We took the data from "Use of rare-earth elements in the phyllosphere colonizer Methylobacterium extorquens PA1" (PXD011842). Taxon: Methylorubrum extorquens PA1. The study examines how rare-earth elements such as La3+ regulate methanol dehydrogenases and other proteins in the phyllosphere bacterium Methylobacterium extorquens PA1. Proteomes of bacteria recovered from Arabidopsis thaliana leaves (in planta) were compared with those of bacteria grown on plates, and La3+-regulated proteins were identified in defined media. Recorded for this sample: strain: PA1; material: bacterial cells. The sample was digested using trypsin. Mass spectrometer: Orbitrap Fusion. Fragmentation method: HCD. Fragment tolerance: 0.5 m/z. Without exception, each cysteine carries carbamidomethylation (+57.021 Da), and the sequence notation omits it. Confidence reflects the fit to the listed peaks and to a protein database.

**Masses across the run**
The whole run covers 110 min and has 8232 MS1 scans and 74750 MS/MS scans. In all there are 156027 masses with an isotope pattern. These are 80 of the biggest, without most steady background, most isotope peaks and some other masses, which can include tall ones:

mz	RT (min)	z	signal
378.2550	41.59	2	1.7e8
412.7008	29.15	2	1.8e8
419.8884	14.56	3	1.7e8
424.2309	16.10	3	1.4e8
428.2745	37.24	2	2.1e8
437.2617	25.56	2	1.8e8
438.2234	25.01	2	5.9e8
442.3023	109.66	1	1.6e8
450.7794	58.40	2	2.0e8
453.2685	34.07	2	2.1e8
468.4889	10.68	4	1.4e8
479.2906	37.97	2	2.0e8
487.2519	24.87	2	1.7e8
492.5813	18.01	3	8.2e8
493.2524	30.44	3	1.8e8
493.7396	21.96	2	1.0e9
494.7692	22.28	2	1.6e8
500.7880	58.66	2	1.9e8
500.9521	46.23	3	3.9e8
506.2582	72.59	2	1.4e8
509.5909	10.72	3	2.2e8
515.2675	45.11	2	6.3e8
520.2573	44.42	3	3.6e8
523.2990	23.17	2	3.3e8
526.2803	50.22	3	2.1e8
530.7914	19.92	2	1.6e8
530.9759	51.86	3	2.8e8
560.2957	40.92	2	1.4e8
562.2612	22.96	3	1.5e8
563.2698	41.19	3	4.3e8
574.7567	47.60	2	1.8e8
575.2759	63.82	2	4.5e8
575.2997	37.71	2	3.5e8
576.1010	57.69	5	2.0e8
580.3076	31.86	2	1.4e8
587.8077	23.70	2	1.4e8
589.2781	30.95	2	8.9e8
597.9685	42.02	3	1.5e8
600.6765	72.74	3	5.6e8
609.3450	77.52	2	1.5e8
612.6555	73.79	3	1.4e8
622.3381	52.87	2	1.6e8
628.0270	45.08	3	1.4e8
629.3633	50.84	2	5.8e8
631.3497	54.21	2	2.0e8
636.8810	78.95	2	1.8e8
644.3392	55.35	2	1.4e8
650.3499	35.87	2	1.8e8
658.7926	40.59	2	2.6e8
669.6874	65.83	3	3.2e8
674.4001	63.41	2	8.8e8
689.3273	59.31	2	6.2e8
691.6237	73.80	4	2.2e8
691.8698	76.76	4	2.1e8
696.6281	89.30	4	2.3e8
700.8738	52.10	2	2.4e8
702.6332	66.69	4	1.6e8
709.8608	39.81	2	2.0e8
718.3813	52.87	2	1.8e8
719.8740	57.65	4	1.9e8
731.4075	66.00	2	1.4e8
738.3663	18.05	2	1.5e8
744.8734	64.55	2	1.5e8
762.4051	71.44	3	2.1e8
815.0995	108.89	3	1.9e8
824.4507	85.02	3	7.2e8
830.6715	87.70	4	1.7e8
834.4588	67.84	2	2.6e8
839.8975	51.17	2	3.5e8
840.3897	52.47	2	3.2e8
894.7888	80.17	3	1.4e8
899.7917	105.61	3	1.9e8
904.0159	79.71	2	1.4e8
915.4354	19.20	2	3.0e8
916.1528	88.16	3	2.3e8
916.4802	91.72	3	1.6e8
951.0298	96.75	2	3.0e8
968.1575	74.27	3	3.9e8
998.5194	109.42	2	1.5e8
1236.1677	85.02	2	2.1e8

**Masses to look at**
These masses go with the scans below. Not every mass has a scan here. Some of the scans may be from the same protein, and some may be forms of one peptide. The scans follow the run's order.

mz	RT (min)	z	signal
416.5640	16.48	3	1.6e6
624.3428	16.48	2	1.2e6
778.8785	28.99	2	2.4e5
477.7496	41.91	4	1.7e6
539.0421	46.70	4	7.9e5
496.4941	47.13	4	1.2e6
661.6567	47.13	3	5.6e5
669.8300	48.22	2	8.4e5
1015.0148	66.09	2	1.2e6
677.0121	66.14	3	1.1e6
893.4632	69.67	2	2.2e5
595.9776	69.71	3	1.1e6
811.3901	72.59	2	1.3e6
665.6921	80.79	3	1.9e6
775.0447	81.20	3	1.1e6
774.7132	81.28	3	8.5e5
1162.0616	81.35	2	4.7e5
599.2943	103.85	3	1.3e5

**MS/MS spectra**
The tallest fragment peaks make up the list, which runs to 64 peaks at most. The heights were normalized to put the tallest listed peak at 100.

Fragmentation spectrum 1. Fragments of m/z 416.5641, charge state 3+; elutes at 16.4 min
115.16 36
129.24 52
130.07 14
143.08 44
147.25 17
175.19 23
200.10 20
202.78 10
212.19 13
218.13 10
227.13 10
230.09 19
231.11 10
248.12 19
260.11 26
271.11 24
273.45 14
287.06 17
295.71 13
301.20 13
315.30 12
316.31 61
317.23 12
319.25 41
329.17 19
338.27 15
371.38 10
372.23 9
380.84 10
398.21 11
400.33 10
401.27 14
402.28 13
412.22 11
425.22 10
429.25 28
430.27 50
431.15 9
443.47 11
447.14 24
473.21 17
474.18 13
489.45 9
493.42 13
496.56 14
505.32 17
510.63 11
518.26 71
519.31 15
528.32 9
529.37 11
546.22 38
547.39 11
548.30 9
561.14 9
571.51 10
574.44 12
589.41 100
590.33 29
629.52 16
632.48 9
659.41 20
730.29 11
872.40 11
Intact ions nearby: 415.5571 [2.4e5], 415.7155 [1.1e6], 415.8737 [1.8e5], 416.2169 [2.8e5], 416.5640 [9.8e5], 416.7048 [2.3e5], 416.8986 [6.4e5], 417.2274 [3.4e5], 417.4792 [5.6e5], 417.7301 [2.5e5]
Assigned peaks:
147.25  y1
248.12  y2
319.25  y3
447.14  y4
518.26  y5
589.41  y6
230.09  b2
329.17  b3
546.22  b5
659.41  b6
730.29  b7
401.27  b8++
429.25  y4-H2O
212.19  b2-H2O
528.32  b5-H2O
301.20  a3 or y3-H2O
519.31  y5 13C
547.39  b5 13C
590.33  y6 13C
Putative peptide: TKVCGIAAQATK
Confidence: very strong
Source protein: Uncharacterized protein (BK022_27555, A0A1S1NKF1, Methylorubrum extorquens)

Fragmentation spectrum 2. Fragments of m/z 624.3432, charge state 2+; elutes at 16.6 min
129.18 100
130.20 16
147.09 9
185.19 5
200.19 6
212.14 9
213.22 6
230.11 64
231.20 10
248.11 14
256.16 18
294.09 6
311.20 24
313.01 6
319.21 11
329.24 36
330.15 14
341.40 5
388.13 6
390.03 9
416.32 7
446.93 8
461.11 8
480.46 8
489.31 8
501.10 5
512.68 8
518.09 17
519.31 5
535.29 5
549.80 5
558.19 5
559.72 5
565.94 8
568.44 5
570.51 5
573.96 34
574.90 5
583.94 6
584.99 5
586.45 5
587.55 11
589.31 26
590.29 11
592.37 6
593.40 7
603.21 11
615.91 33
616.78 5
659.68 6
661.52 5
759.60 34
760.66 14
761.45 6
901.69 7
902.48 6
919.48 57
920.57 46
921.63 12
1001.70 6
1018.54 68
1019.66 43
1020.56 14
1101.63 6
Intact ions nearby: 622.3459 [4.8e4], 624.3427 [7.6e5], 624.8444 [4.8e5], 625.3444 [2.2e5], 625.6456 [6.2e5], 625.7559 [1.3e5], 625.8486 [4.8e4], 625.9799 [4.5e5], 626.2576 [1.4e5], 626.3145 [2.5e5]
Same neutral mass as scan 1, at another charge and at about the same time. The peaks in common include that scan's b2, b3, y1, y2, y3 and y6.
Assigned peaks:
147.09  y1
248.11  y2
319.21  y3
589.31  y6
759.60  y8
919.48  y9
1018.54  y10
573.96  y11++
230.11  b2
329.24  b3
489.31  b4
1101.63  b11
129.18  y1-H2O
212.14  b2-H2O
311.20  b3-H2O
590.29  y6 13C
760.66  y8 13C
1019.66  y10 13C
Putative peptide: TKVCGIAAQATK
Confidence: very strong
Source protein: Uncharacterized protein (BK022_27555, A0A1S1NKF1, Methylorubrum extorquens)

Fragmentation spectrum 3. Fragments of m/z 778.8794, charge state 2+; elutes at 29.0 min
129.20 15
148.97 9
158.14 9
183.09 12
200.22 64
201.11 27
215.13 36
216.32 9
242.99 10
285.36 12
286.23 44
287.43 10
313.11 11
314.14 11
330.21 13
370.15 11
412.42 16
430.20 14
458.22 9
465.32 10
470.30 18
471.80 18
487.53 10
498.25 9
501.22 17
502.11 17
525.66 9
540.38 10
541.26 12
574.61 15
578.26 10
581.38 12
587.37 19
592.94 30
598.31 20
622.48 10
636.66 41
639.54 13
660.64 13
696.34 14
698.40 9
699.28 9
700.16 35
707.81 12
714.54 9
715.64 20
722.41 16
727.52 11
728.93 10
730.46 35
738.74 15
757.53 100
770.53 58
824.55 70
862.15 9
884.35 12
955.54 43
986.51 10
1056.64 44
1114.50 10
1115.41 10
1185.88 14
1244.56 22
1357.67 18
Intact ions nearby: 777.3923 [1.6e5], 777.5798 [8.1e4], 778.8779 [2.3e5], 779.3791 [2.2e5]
Assigned peaks:
470.30  y4
598.31  y5
727.52  y6
824.55  y7
955.54  y8
1056.64  y9
592.94  y11++
636.66  y12++
700.16  y14++
728.93  y15++
158.14  b2
215.13  b3
286.23  b4
430.20  b6
501.22  b7
622.48  b13++
581.38  y5-NH3
Putative peptide: [Carbamyl]-GGGASGATMPEKRPTP
Confidence: strong
Source protein: Peptidase S10 (KEC54_26635, A0AAX3WHB3, Methylorubrum extorquens)

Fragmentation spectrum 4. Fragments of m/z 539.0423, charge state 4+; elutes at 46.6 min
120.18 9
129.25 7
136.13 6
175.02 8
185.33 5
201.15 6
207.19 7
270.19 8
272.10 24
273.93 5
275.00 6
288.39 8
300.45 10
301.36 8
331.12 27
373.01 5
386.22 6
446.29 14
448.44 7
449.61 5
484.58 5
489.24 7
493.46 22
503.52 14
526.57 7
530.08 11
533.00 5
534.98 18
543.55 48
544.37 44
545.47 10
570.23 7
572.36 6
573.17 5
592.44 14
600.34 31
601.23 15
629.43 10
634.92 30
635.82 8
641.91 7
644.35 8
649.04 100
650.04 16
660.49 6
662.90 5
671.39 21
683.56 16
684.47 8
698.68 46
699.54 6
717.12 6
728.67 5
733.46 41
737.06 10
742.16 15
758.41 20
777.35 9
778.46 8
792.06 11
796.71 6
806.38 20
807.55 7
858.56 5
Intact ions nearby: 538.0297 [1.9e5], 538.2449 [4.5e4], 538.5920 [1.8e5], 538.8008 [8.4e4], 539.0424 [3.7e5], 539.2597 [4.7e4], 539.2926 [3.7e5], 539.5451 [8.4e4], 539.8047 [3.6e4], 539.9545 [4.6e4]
Assigned peaks:
175.02  y1
331.12  y3
446.29  y4
600.34  y6
671.39  y7
758.41  y8
270.19  b2
493.46  b8++
592.44  b10++
649.04  b11++
698.68  b12++
742.16  b13++
777.35  b14++
806.38  b15++
543.55  y5 or b9++
120.18  Imm-F
601.23  y6 13C
Putative peptide: IREFARPDTPIVSAGPDGVR
Confidence: very strong
Source protein: Cytidine deaminase (BK022_27290, A0A1S1NR98, Methylorubrum extorquens)

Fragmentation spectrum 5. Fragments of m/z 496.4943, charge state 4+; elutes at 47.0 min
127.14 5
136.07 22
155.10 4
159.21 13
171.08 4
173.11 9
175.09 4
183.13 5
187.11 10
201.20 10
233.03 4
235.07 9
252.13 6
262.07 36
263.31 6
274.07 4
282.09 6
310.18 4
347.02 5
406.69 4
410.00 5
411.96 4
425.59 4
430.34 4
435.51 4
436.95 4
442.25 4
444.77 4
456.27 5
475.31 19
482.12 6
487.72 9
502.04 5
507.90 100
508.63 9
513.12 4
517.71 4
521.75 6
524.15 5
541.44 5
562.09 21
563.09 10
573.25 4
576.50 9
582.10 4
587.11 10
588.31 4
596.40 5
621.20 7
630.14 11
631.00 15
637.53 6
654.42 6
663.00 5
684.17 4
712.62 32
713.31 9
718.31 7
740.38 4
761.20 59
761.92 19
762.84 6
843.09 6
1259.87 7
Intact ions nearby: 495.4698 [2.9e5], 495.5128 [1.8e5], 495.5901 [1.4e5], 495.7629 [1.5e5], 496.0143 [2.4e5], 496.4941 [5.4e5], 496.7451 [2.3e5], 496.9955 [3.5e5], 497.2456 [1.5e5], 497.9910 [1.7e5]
Assigned peaks:
175.09  y1
262.07  y2
630.14  y5
587.11  y9++
712.62  y12++
475.31  y12+++
761.20  y13++
507.90  y13+++
562.09  y14+++
201.20  b2
713.31  y6-H2O
183.13  b2-H2O
282.09  b3-H2O
173.11  a2
136.07  Imm-Y
Putative peptide: LSVYPGGHMFYTRPDSR
Confidence: very strong
Source protein: Peptidase S10 (KEC54_26635, A0AAX3WHB3, Methylorubrum extorquens)

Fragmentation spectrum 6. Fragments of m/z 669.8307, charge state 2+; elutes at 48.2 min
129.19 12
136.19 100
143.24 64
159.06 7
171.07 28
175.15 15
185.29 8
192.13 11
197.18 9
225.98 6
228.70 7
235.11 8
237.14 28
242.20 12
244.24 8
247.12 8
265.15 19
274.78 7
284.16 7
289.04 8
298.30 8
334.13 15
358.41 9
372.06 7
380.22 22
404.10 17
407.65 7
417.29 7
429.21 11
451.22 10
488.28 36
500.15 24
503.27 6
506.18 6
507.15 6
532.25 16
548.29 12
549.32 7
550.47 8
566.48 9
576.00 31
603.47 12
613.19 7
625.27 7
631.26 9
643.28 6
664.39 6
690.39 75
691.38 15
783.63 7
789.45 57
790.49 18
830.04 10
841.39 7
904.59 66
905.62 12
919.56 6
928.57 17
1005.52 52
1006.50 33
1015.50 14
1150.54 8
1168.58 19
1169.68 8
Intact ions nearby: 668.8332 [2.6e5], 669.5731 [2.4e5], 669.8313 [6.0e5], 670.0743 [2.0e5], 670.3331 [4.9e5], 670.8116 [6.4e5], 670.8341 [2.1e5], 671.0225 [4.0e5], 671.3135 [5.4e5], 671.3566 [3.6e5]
Assigned peaks:
175.15  y1
488.28  y4
603.47  y5
690.39  y6
789.45  y7
904.59  y8
1005.52  y9
503.27  y9++
1168.58  y10
171.07  b2
334.13  b3
550.47  b5
1150.54  y10-H2O
576.00  y10-H2O++
417.29  b4-H2O
532.25  b5-H2O
631.26  b6-H2O
143.24  a2
136.19  Imm-Y
691.38  y6 13C
790.49  y7 13C
905.62  y8 13C
1006.50  y9 13C
1169.68  y10 13C
Putative peptide: AVYTDVSDEALR
Confidence: very strong
Source protein: Homoserine kinase (thrB, B7KPS0, Methylorubrum extorquens)

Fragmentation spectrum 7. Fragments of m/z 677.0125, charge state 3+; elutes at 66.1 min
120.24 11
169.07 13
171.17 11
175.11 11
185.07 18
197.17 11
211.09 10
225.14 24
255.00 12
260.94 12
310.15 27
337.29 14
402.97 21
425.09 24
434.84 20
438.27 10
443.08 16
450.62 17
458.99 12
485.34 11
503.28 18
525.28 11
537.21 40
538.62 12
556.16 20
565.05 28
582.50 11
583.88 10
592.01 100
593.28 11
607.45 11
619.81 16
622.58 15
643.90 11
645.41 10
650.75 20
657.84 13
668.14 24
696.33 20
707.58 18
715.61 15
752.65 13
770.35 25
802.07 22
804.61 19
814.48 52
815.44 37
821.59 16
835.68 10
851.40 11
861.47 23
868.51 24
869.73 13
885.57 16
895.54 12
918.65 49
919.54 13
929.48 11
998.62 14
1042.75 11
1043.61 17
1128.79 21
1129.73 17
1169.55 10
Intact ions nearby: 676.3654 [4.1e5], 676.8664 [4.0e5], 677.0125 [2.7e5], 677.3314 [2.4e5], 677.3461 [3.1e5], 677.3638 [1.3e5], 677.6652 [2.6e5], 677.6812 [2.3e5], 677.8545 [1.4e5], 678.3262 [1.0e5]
Assigned peaks:
175.11  y1
537.21  y5
707.58  y7
804.61  y8
402.97  y8++
861.47  y9
918.65  y10
715.61  y17++
885.57  b11
998.62  b12
582.50  b6-H2O
120.24  Imm-F
919.54  y10 13C
Putative peptide: TQAQNGGGGGGLLGGPGLSGAFR
Confidence: very strong
Source protein: Uncharacterized protein (BK022_27555, A0A1S1NKF1, Methylorubrum extorquens)

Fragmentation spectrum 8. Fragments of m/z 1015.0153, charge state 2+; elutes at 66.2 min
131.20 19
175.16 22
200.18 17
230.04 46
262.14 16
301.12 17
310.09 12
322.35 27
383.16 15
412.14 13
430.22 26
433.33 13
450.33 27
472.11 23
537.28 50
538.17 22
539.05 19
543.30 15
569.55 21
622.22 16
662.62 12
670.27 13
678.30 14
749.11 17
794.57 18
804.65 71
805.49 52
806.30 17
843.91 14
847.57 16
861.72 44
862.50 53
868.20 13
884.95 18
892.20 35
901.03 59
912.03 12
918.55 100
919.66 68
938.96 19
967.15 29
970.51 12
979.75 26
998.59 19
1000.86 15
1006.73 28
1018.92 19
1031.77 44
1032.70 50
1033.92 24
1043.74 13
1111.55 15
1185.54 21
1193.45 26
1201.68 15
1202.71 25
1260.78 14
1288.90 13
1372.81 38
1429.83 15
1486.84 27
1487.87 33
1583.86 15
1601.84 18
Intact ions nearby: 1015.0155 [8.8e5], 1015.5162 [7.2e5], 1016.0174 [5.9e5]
Same neutral mass as scan 7, in a different charge state and at about the same time. Recurring here: scan 7's b12, y1, y5, y8, y9 and y10.
Assigned peaks:
175.16  y1
322.35  y2
450.33  y4
537.28  y5
804.65  y8
861.72  y9
918.55  y10
1031.77  y11
1201.68  y13
1372.81  y16
1429.83  y17
1486.84  y18
230.04  b2
301.12  b3
543.30  b5
998.59  b12
1111.55  b13
433.33  y4-NH3
1583.86  y19-NH3
412.14  b4-NH3
970.51  a12
538.17  y5 13C
919.66  y10 13C
Putative peptide: TQAQNGGGGGGLLGGPGLSGAFR
Confidence: very strong
Source protein: Uncharacterized protein (BK022_27555, A0A1S1NKF1, Methylorubrum extorquens)

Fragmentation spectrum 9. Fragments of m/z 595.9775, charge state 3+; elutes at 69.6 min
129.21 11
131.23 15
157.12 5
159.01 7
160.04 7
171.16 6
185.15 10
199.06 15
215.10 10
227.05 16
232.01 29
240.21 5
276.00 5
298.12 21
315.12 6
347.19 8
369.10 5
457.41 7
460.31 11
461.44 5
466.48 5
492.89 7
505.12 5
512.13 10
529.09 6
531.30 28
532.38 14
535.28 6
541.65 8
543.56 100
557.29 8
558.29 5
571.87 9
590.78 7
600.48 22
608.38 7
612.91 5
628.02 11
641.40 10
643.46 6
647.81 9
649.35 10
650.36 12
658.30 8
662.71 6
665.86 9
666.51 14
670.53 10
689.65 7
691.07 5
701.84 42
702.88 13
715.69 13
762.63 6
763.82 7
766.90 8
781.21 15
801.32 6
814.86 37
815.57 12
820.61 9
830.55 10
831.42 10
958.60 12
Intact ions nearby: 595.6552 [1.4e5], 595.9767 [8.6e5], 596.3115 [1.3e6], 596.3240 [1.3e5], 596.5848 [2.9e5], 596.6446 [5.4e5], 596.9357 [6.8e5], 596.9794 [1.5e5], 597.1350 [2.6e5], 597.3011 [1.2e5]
Assigned peaks:
232.01  y2
347.19  y3
460.31  y4
531.30  y5
830.55  y8
958.60  y9
600.48  y12++
665.86  y13++
701.84  y14++
814.86  y16++
543.56  y16+++
159.01  b2
157.12  y1-H2O
215.10  y2-NH3
131.23  a2
571.87  b12++ or y11++
Putative peptide: SAPEAMGALKDALALDGR
Confidence: very strong
Source protein: Peptidase S10 (KEC54_26635, A0AAX3WHB3, Methylorubrum extorquens)

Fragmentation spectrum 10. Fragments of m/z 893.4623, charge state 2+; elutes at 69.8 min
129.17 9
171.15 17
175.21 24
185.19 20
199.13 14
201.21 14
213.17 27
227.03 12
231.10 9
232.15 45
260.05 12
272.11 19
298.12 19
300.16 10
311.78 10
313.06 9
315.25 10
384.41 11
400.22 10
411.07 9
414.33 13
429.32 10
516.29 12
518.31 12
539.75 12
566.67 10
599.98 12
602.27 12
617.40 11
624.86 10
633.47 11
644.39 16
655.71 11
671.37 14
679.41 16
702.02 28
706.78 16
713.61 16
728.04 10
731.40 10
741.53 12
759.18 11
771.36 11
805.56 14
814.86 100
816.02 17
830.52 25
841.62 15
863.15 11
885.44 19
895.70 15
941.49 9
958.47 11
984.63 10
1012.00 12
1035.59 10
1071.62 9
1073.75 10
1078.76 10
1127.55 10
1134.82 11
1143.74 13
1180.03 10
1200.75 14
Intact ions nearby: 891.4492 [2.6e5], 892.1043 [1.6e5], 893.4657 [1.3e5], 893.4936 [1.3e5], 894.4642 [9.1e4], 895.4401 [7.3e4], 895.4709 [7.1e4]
The same neutral mass as scan 9, at another charge and at about the same time. Shared peaks include that scan's y2, y8, y9 and y16++.
Assigned peaks:
175.21  y1
232.15  y2
830.52  y8
958.47  y9
814.86  y16++
644.39  b7 or y6
1071.62  b11 or y10
Putative peptide: SAPEAMGALKDALALDGR
Confidence: strong
Source protein: Peptidase S10 (KEC54_26635, A0AAX3WHB3, Methylorubrum extorquens)

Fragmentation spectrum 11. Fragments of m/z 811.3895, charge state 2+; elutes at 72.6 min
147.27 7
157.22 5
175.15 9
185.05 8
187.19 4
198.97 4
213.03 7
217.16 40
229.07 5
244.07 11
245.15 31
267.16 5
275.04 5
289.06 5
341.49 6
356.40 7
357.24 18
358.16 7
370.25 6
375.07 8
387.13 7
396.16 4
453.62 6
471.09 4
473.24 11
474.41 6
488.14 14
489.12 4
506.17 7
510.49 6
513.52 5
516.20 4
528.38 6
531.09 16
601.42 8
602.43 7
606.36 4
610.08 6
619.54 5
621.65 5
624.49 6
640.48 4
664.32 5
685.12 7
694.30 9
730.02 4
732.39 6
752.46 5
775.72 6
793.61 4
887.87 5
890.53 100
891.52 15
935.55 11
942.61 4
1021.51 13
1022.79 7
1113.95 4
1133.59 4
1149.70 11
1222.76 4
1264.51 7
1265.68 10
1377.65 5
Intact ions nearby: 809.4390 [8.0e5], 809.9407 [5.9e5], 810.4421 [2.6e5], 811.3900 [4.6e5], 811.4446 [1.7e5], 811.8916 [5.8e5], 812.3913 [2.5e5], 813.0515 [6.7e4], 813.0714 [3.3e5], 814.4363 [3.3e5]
Assigned peaks:
175.15  y1
387.13  y3
531.09  y5
694.30  y6
890.53  y8
1021.51  y9
1149.70  y10
1264.51  y11
1377.65  y12
245.15  b2
473.24  b4
601.42  b5
732.39  b6
157.22  y1-H2O
370.25  y3-NH3
217.16  a2
891.52  y8 13C
Putative peptide: MLLDQMPVYGSPDR
Confidence: very strong
Source protein: Peptidase S10 (KEC54_26635, A0AAX3WHB3, Methylorubrum extorquens)

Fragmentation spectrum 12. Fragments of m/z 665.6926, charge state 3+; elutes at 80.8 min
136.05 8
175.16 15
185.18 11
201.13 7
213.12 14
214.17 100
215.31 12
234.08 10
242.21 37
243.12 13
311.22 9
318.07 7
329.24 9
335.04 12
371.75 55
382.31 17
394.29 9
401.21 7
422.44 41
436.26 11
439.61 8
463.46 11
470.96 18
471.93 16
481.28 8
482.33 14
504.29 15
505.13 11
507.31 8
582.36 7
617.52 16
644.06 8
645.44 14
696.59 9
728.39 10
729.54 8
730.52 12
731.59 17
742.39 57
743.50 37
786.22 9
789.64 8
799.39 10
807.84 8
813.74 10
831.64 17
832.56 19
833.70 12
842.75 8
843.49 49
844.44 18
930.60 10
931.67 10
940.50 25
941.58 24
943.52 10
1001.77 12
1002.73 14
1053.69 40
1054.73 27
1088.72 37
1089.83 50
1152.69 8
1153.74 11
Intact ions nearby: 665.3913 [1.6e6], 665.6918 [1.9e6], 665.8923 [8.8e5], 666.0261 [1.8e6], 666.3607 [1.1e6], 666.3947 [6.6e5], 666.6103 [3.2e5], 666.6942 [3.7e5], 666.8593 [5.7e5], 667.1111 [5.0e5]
Assigned peaks:
234.08  y2
482.33  y4
645.44  y5
742.39  y6
371.75  y6++
843.49  y7
422.44  y7++
842.75  y15++
213.12  b2
940.50  b9
470.96  b9++
1053.69  b10
1152.69  b11
185.18  a2
136.05  Imm-Y
844.44  y7 13C
1054.73  b10 13C
Putative peptide: VLVAHGFTDLVTPYFTSK
Confidence: very strong
Source protein: Peptidase S10 (KEC54_26635, A0AAX3WHB3, Methylorubrum extorquens)

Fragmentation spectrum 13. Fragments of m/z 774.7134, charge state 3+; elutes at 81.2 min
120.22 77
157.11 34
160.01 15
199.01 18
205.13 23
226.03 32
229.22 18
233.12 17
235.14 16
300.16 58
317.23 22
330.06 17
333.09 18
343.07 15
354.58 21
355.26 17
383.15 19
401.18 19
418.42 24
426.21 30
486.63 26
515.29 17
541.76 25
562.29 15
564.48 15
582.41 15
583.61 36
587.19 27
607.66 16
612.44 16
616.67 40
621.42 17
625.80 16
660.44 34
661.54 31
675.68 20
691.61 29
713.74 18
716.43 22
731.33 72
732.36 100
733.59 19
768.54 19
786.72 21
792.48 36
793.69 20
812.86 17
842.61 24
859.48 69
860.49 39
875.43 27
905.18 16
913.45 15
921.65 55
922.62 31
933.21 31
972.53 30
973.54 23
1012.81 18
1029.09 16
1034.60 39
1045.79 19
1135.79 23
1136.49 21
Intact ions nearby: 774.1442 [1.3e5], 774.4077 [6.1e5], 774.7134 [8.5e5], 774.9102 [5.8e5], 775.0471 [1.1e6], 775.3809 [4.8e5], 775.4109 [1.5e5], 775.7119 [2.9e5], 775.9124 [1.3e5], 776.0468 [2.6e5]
Assigned peaks:
317.23  y3
418.42  y4
660.44  y7
731.33  y8
859.48  y9
972.53  y10
933.21  y18++
1045.79  y20++
233.12  b2
330.06  b3
587.19  b5
905.18  b8
675.68  b12++
732.36  b13++
205.13  a2
120.22  Imm-F
860.49  y9 13C
973.54  y10 13C
Putative peptide: MTPQEACSLFGQLQANGATGIK
Confidence: very strong
Source protein: Uncharacterized protein (BK022_27555, A0A1S1NKF1, Methylorubrum extorquens)

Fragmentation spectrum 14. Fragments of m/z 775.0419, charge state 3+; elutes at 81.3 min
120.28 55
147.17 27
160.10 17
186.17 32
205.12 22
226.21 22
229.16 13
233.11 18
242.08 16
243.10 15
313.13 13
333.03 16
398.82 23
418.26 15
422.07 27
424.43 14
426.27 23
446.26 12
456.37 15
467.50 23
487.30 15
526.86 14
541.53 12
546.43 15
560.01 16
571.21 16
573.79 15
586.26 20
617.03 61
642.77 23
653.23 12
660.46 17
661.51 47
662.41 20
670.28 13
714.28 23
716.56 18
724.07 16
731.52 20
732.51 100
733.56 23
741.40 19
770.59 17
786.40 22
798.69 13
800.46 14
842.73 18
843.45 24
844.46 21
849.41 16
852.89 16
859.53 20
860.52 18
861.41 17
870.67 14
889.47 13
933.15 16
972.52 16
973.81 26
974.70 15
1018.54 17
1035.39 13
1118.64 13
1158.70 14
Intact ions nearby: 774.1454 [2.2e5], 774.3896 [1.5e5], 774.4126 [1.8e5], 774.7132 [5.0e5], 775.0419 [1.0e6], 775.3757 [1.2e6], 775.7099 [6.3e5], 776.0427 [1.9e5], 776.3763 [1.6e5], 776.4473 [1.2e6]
Assigned peaks:
147.17  y1
418.26  y4
546.43  y6
661.51  y7
732.51  y8
973.81  y10
1158.70  y12
233.11  b2
1018.54  b9
889.47  b16++
800.46  b7-H2O
205.12  a2
120.28  Imm-F
662.41  y7 13C
733.56  y8 13C
974.70  y10 13C
Putative peptide: MTPQEACSLFGQLQAN[Deamidated]GATGIK
Confidence: strong
Source protein: Uncharacterized protein (BK022_27555, A0A1S1NKF1, Methylorubrum extorquens)

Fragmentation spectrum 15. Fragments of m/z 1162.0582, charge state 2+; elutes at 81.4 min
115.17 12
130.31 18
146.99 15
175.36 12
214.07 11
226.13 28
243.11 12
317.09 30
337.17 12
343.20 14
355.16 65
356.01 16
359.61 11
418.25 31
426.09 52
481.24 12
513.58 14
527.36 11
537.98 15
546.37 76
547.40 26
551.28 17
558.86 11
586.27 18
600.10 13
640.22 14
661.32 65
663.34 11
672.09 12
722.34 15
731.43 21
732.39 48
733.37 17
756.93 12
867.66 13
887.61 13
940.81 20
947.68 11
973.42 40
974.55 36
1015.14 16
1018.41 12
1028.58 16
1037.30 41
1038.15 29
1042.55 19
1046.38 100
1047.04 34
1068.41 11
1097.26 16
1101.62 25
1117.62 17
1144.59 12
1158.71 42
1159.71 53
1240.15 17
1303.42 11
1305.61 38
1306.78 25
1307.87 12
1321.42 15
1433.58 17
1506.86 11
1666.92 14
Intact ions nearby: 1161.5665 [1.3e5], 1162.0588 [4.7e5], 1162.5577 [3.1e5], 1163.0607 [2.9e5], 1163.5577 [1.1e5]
The same neutral mass as scan 14, in a different charge state and at about the same time. Shared peaks include scan 14's b9, y1, y4, y6, y7, y8, y10 and y12.
Assigned peaks:
146.99  y1
317.09  y3
418.25  y4
546.37  y6
661.32  y7
732.39  y8
973.42  y10
1101.62  y11
551.28  y11++
1158.71  y12
1305.61  y13
1046.38  y20++
1018.41  b9
243.11  y2-NH3
640.22  b6-H2O
547.40  y6 13C
733.37  y8 13C
1306.78  y13 13C
Putative peptide: MTPQEACSLFGQLQAN[Deamidated]GATGIK
Confidence: very strong
Source protein: Uncharacterized protein (BK022_27555, A0A1S1NKF1, Methylorubrum extorquens)

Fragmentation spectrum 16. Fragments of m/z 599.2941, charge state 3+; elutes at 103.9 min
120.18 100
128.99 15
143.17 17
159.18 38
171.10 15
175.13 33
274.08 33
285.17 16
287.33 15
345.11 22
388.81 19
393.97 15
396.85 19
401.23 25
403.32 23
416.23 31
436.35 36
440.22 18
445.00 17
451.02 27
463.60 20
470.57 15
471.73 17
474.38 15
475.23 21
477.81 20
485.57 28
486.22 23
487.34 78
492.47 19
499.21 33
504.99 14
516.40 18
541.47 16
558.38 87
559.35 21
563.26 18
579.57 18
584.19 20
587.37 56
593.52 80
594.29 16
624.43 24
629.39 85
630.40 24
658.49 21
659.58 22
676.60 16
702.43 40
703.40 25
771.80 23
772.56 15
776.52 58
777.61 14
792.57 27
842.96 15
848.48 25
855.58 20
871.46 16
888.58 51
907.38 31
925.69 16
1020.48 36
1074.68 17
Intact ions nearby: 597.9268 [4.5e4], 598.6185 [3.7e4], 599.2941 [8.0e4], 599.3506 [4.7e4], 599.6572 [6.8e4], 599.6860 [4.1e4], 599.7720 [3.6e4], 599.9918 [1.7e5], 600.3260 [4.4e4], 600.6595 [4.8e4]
Assigned peaks:
175.13  y1
274.08  y2
416.23  y4
487.34  y5
558.38  y6
629.39  y7
776.52  y8
388.81  y8++
907.38  b8
1020.48  b9
584.19  b10++
345.11  y3 or b3-NH3
593.52  parent-H2O+++
120.18  Imm-F
559.35  y6 13C
630.40  y7 13C
777.61  y8 13C
Putative peptide: MTEPDFDALFAAAAAVR
Confidence: very strong
Source protein: Cytidine deaminase (BK022_27290, A0A1S1NR98, Methylorubrum extorquens)

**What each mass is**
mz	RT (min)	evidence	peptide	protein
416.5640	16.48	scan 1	TKVCGIAAQATK	Uncharacterized protein (A0A1S1NKF1)
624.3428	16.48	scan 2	TKVCGIAAQATK	Uncharacterized protein (A0A1S1NKF1)
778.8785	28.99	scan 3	[Carbamyl]-GGGASGATMPEKRPTP	Peptidase S10 (A0AAX3WHB3)
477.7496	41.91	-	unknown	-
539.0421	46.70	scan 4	IREFARPDTPIVSAGPDGVR	Cytidine deaminase (A0A1S1NR98)
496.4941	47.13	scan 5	LSVYPGGHMFYTRPDSR	Peptidase S10 (A0AAX3WHB3)
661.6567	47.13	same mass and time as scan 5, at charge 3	LSVYPGGHMFYTRPDSR	Peptidase S10 (A0AAX3WHB3)
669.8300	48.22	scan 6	AVYTDVSDEALR	thrB
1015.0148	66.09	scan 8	TQAQNGGGGGGLLGGPGLSGAFR	Uncharacterized protein (A0A1S1NKF1)
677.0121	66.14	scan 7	TQAQNGGGGGGLLGGPGLSGAFR	Uncharacterized protein (A0A1S1NKF1)
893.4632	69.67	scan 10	SAPEAMGALKDALALDGR	Peptidase S10 (A0AAX3WHB3)
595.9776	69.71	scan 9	SAPEAMGALKDALALDGR	Peptidase S10 (A0AAX3WHB3)
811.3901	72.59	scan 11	MLLDQMPVYGSPDR	Peptidase S10 (A0AAX3WHB3)
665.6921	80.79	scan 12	VLVAHGFTDLVTPYFTSK	Peptidase S10 (A0AAX3WHB3)
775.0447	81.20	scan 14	MTPQEACSLFGQLQAN[Deamidated]GATGIK	Uncharacterized protein (A0A1S1NKF1)
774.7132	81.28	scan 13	MTPQEACSLFGQLQANGATGIK	Uncharacterized protein (A0A1S1NKF1)
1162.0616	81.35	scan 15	MTPQEACSLFGQLQAN[Deamidated]GATGIK	Uncharacterized protein (A0A1S1NKF1)
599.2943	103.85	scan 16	MTEPDFDALFAAAAAVR	Cytidine deaminase (A0A1S1NR98)

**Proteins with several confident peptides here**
- Scans 1, 2, 7, 8, 13, 14 and 15: 3 peptides of Uncharacterized protein (BK022_27555, A0A1S1NKF1, Methylorubrum extorquens). These scans cover residues 102-123, 154-165 and 172-194 of its 200 residues.
- Scans 3, 5, 9, 10, 11 and 12: 5 peptides of Peptidase S10 (KEC54_26635, A0AAX3WHB3, Methylorubrum extorquens). These scans cover residues 463-480, 483-514, 517-533 and 558-573 of its 573 residues.
- Scans 4 and 16: 2 peptides of Cytidine deaminase (BK022_27290, A0A1S1NR98, Methylorubrum extorquens). These scans cover residues 1-17 and 96-115 of its 137 residues.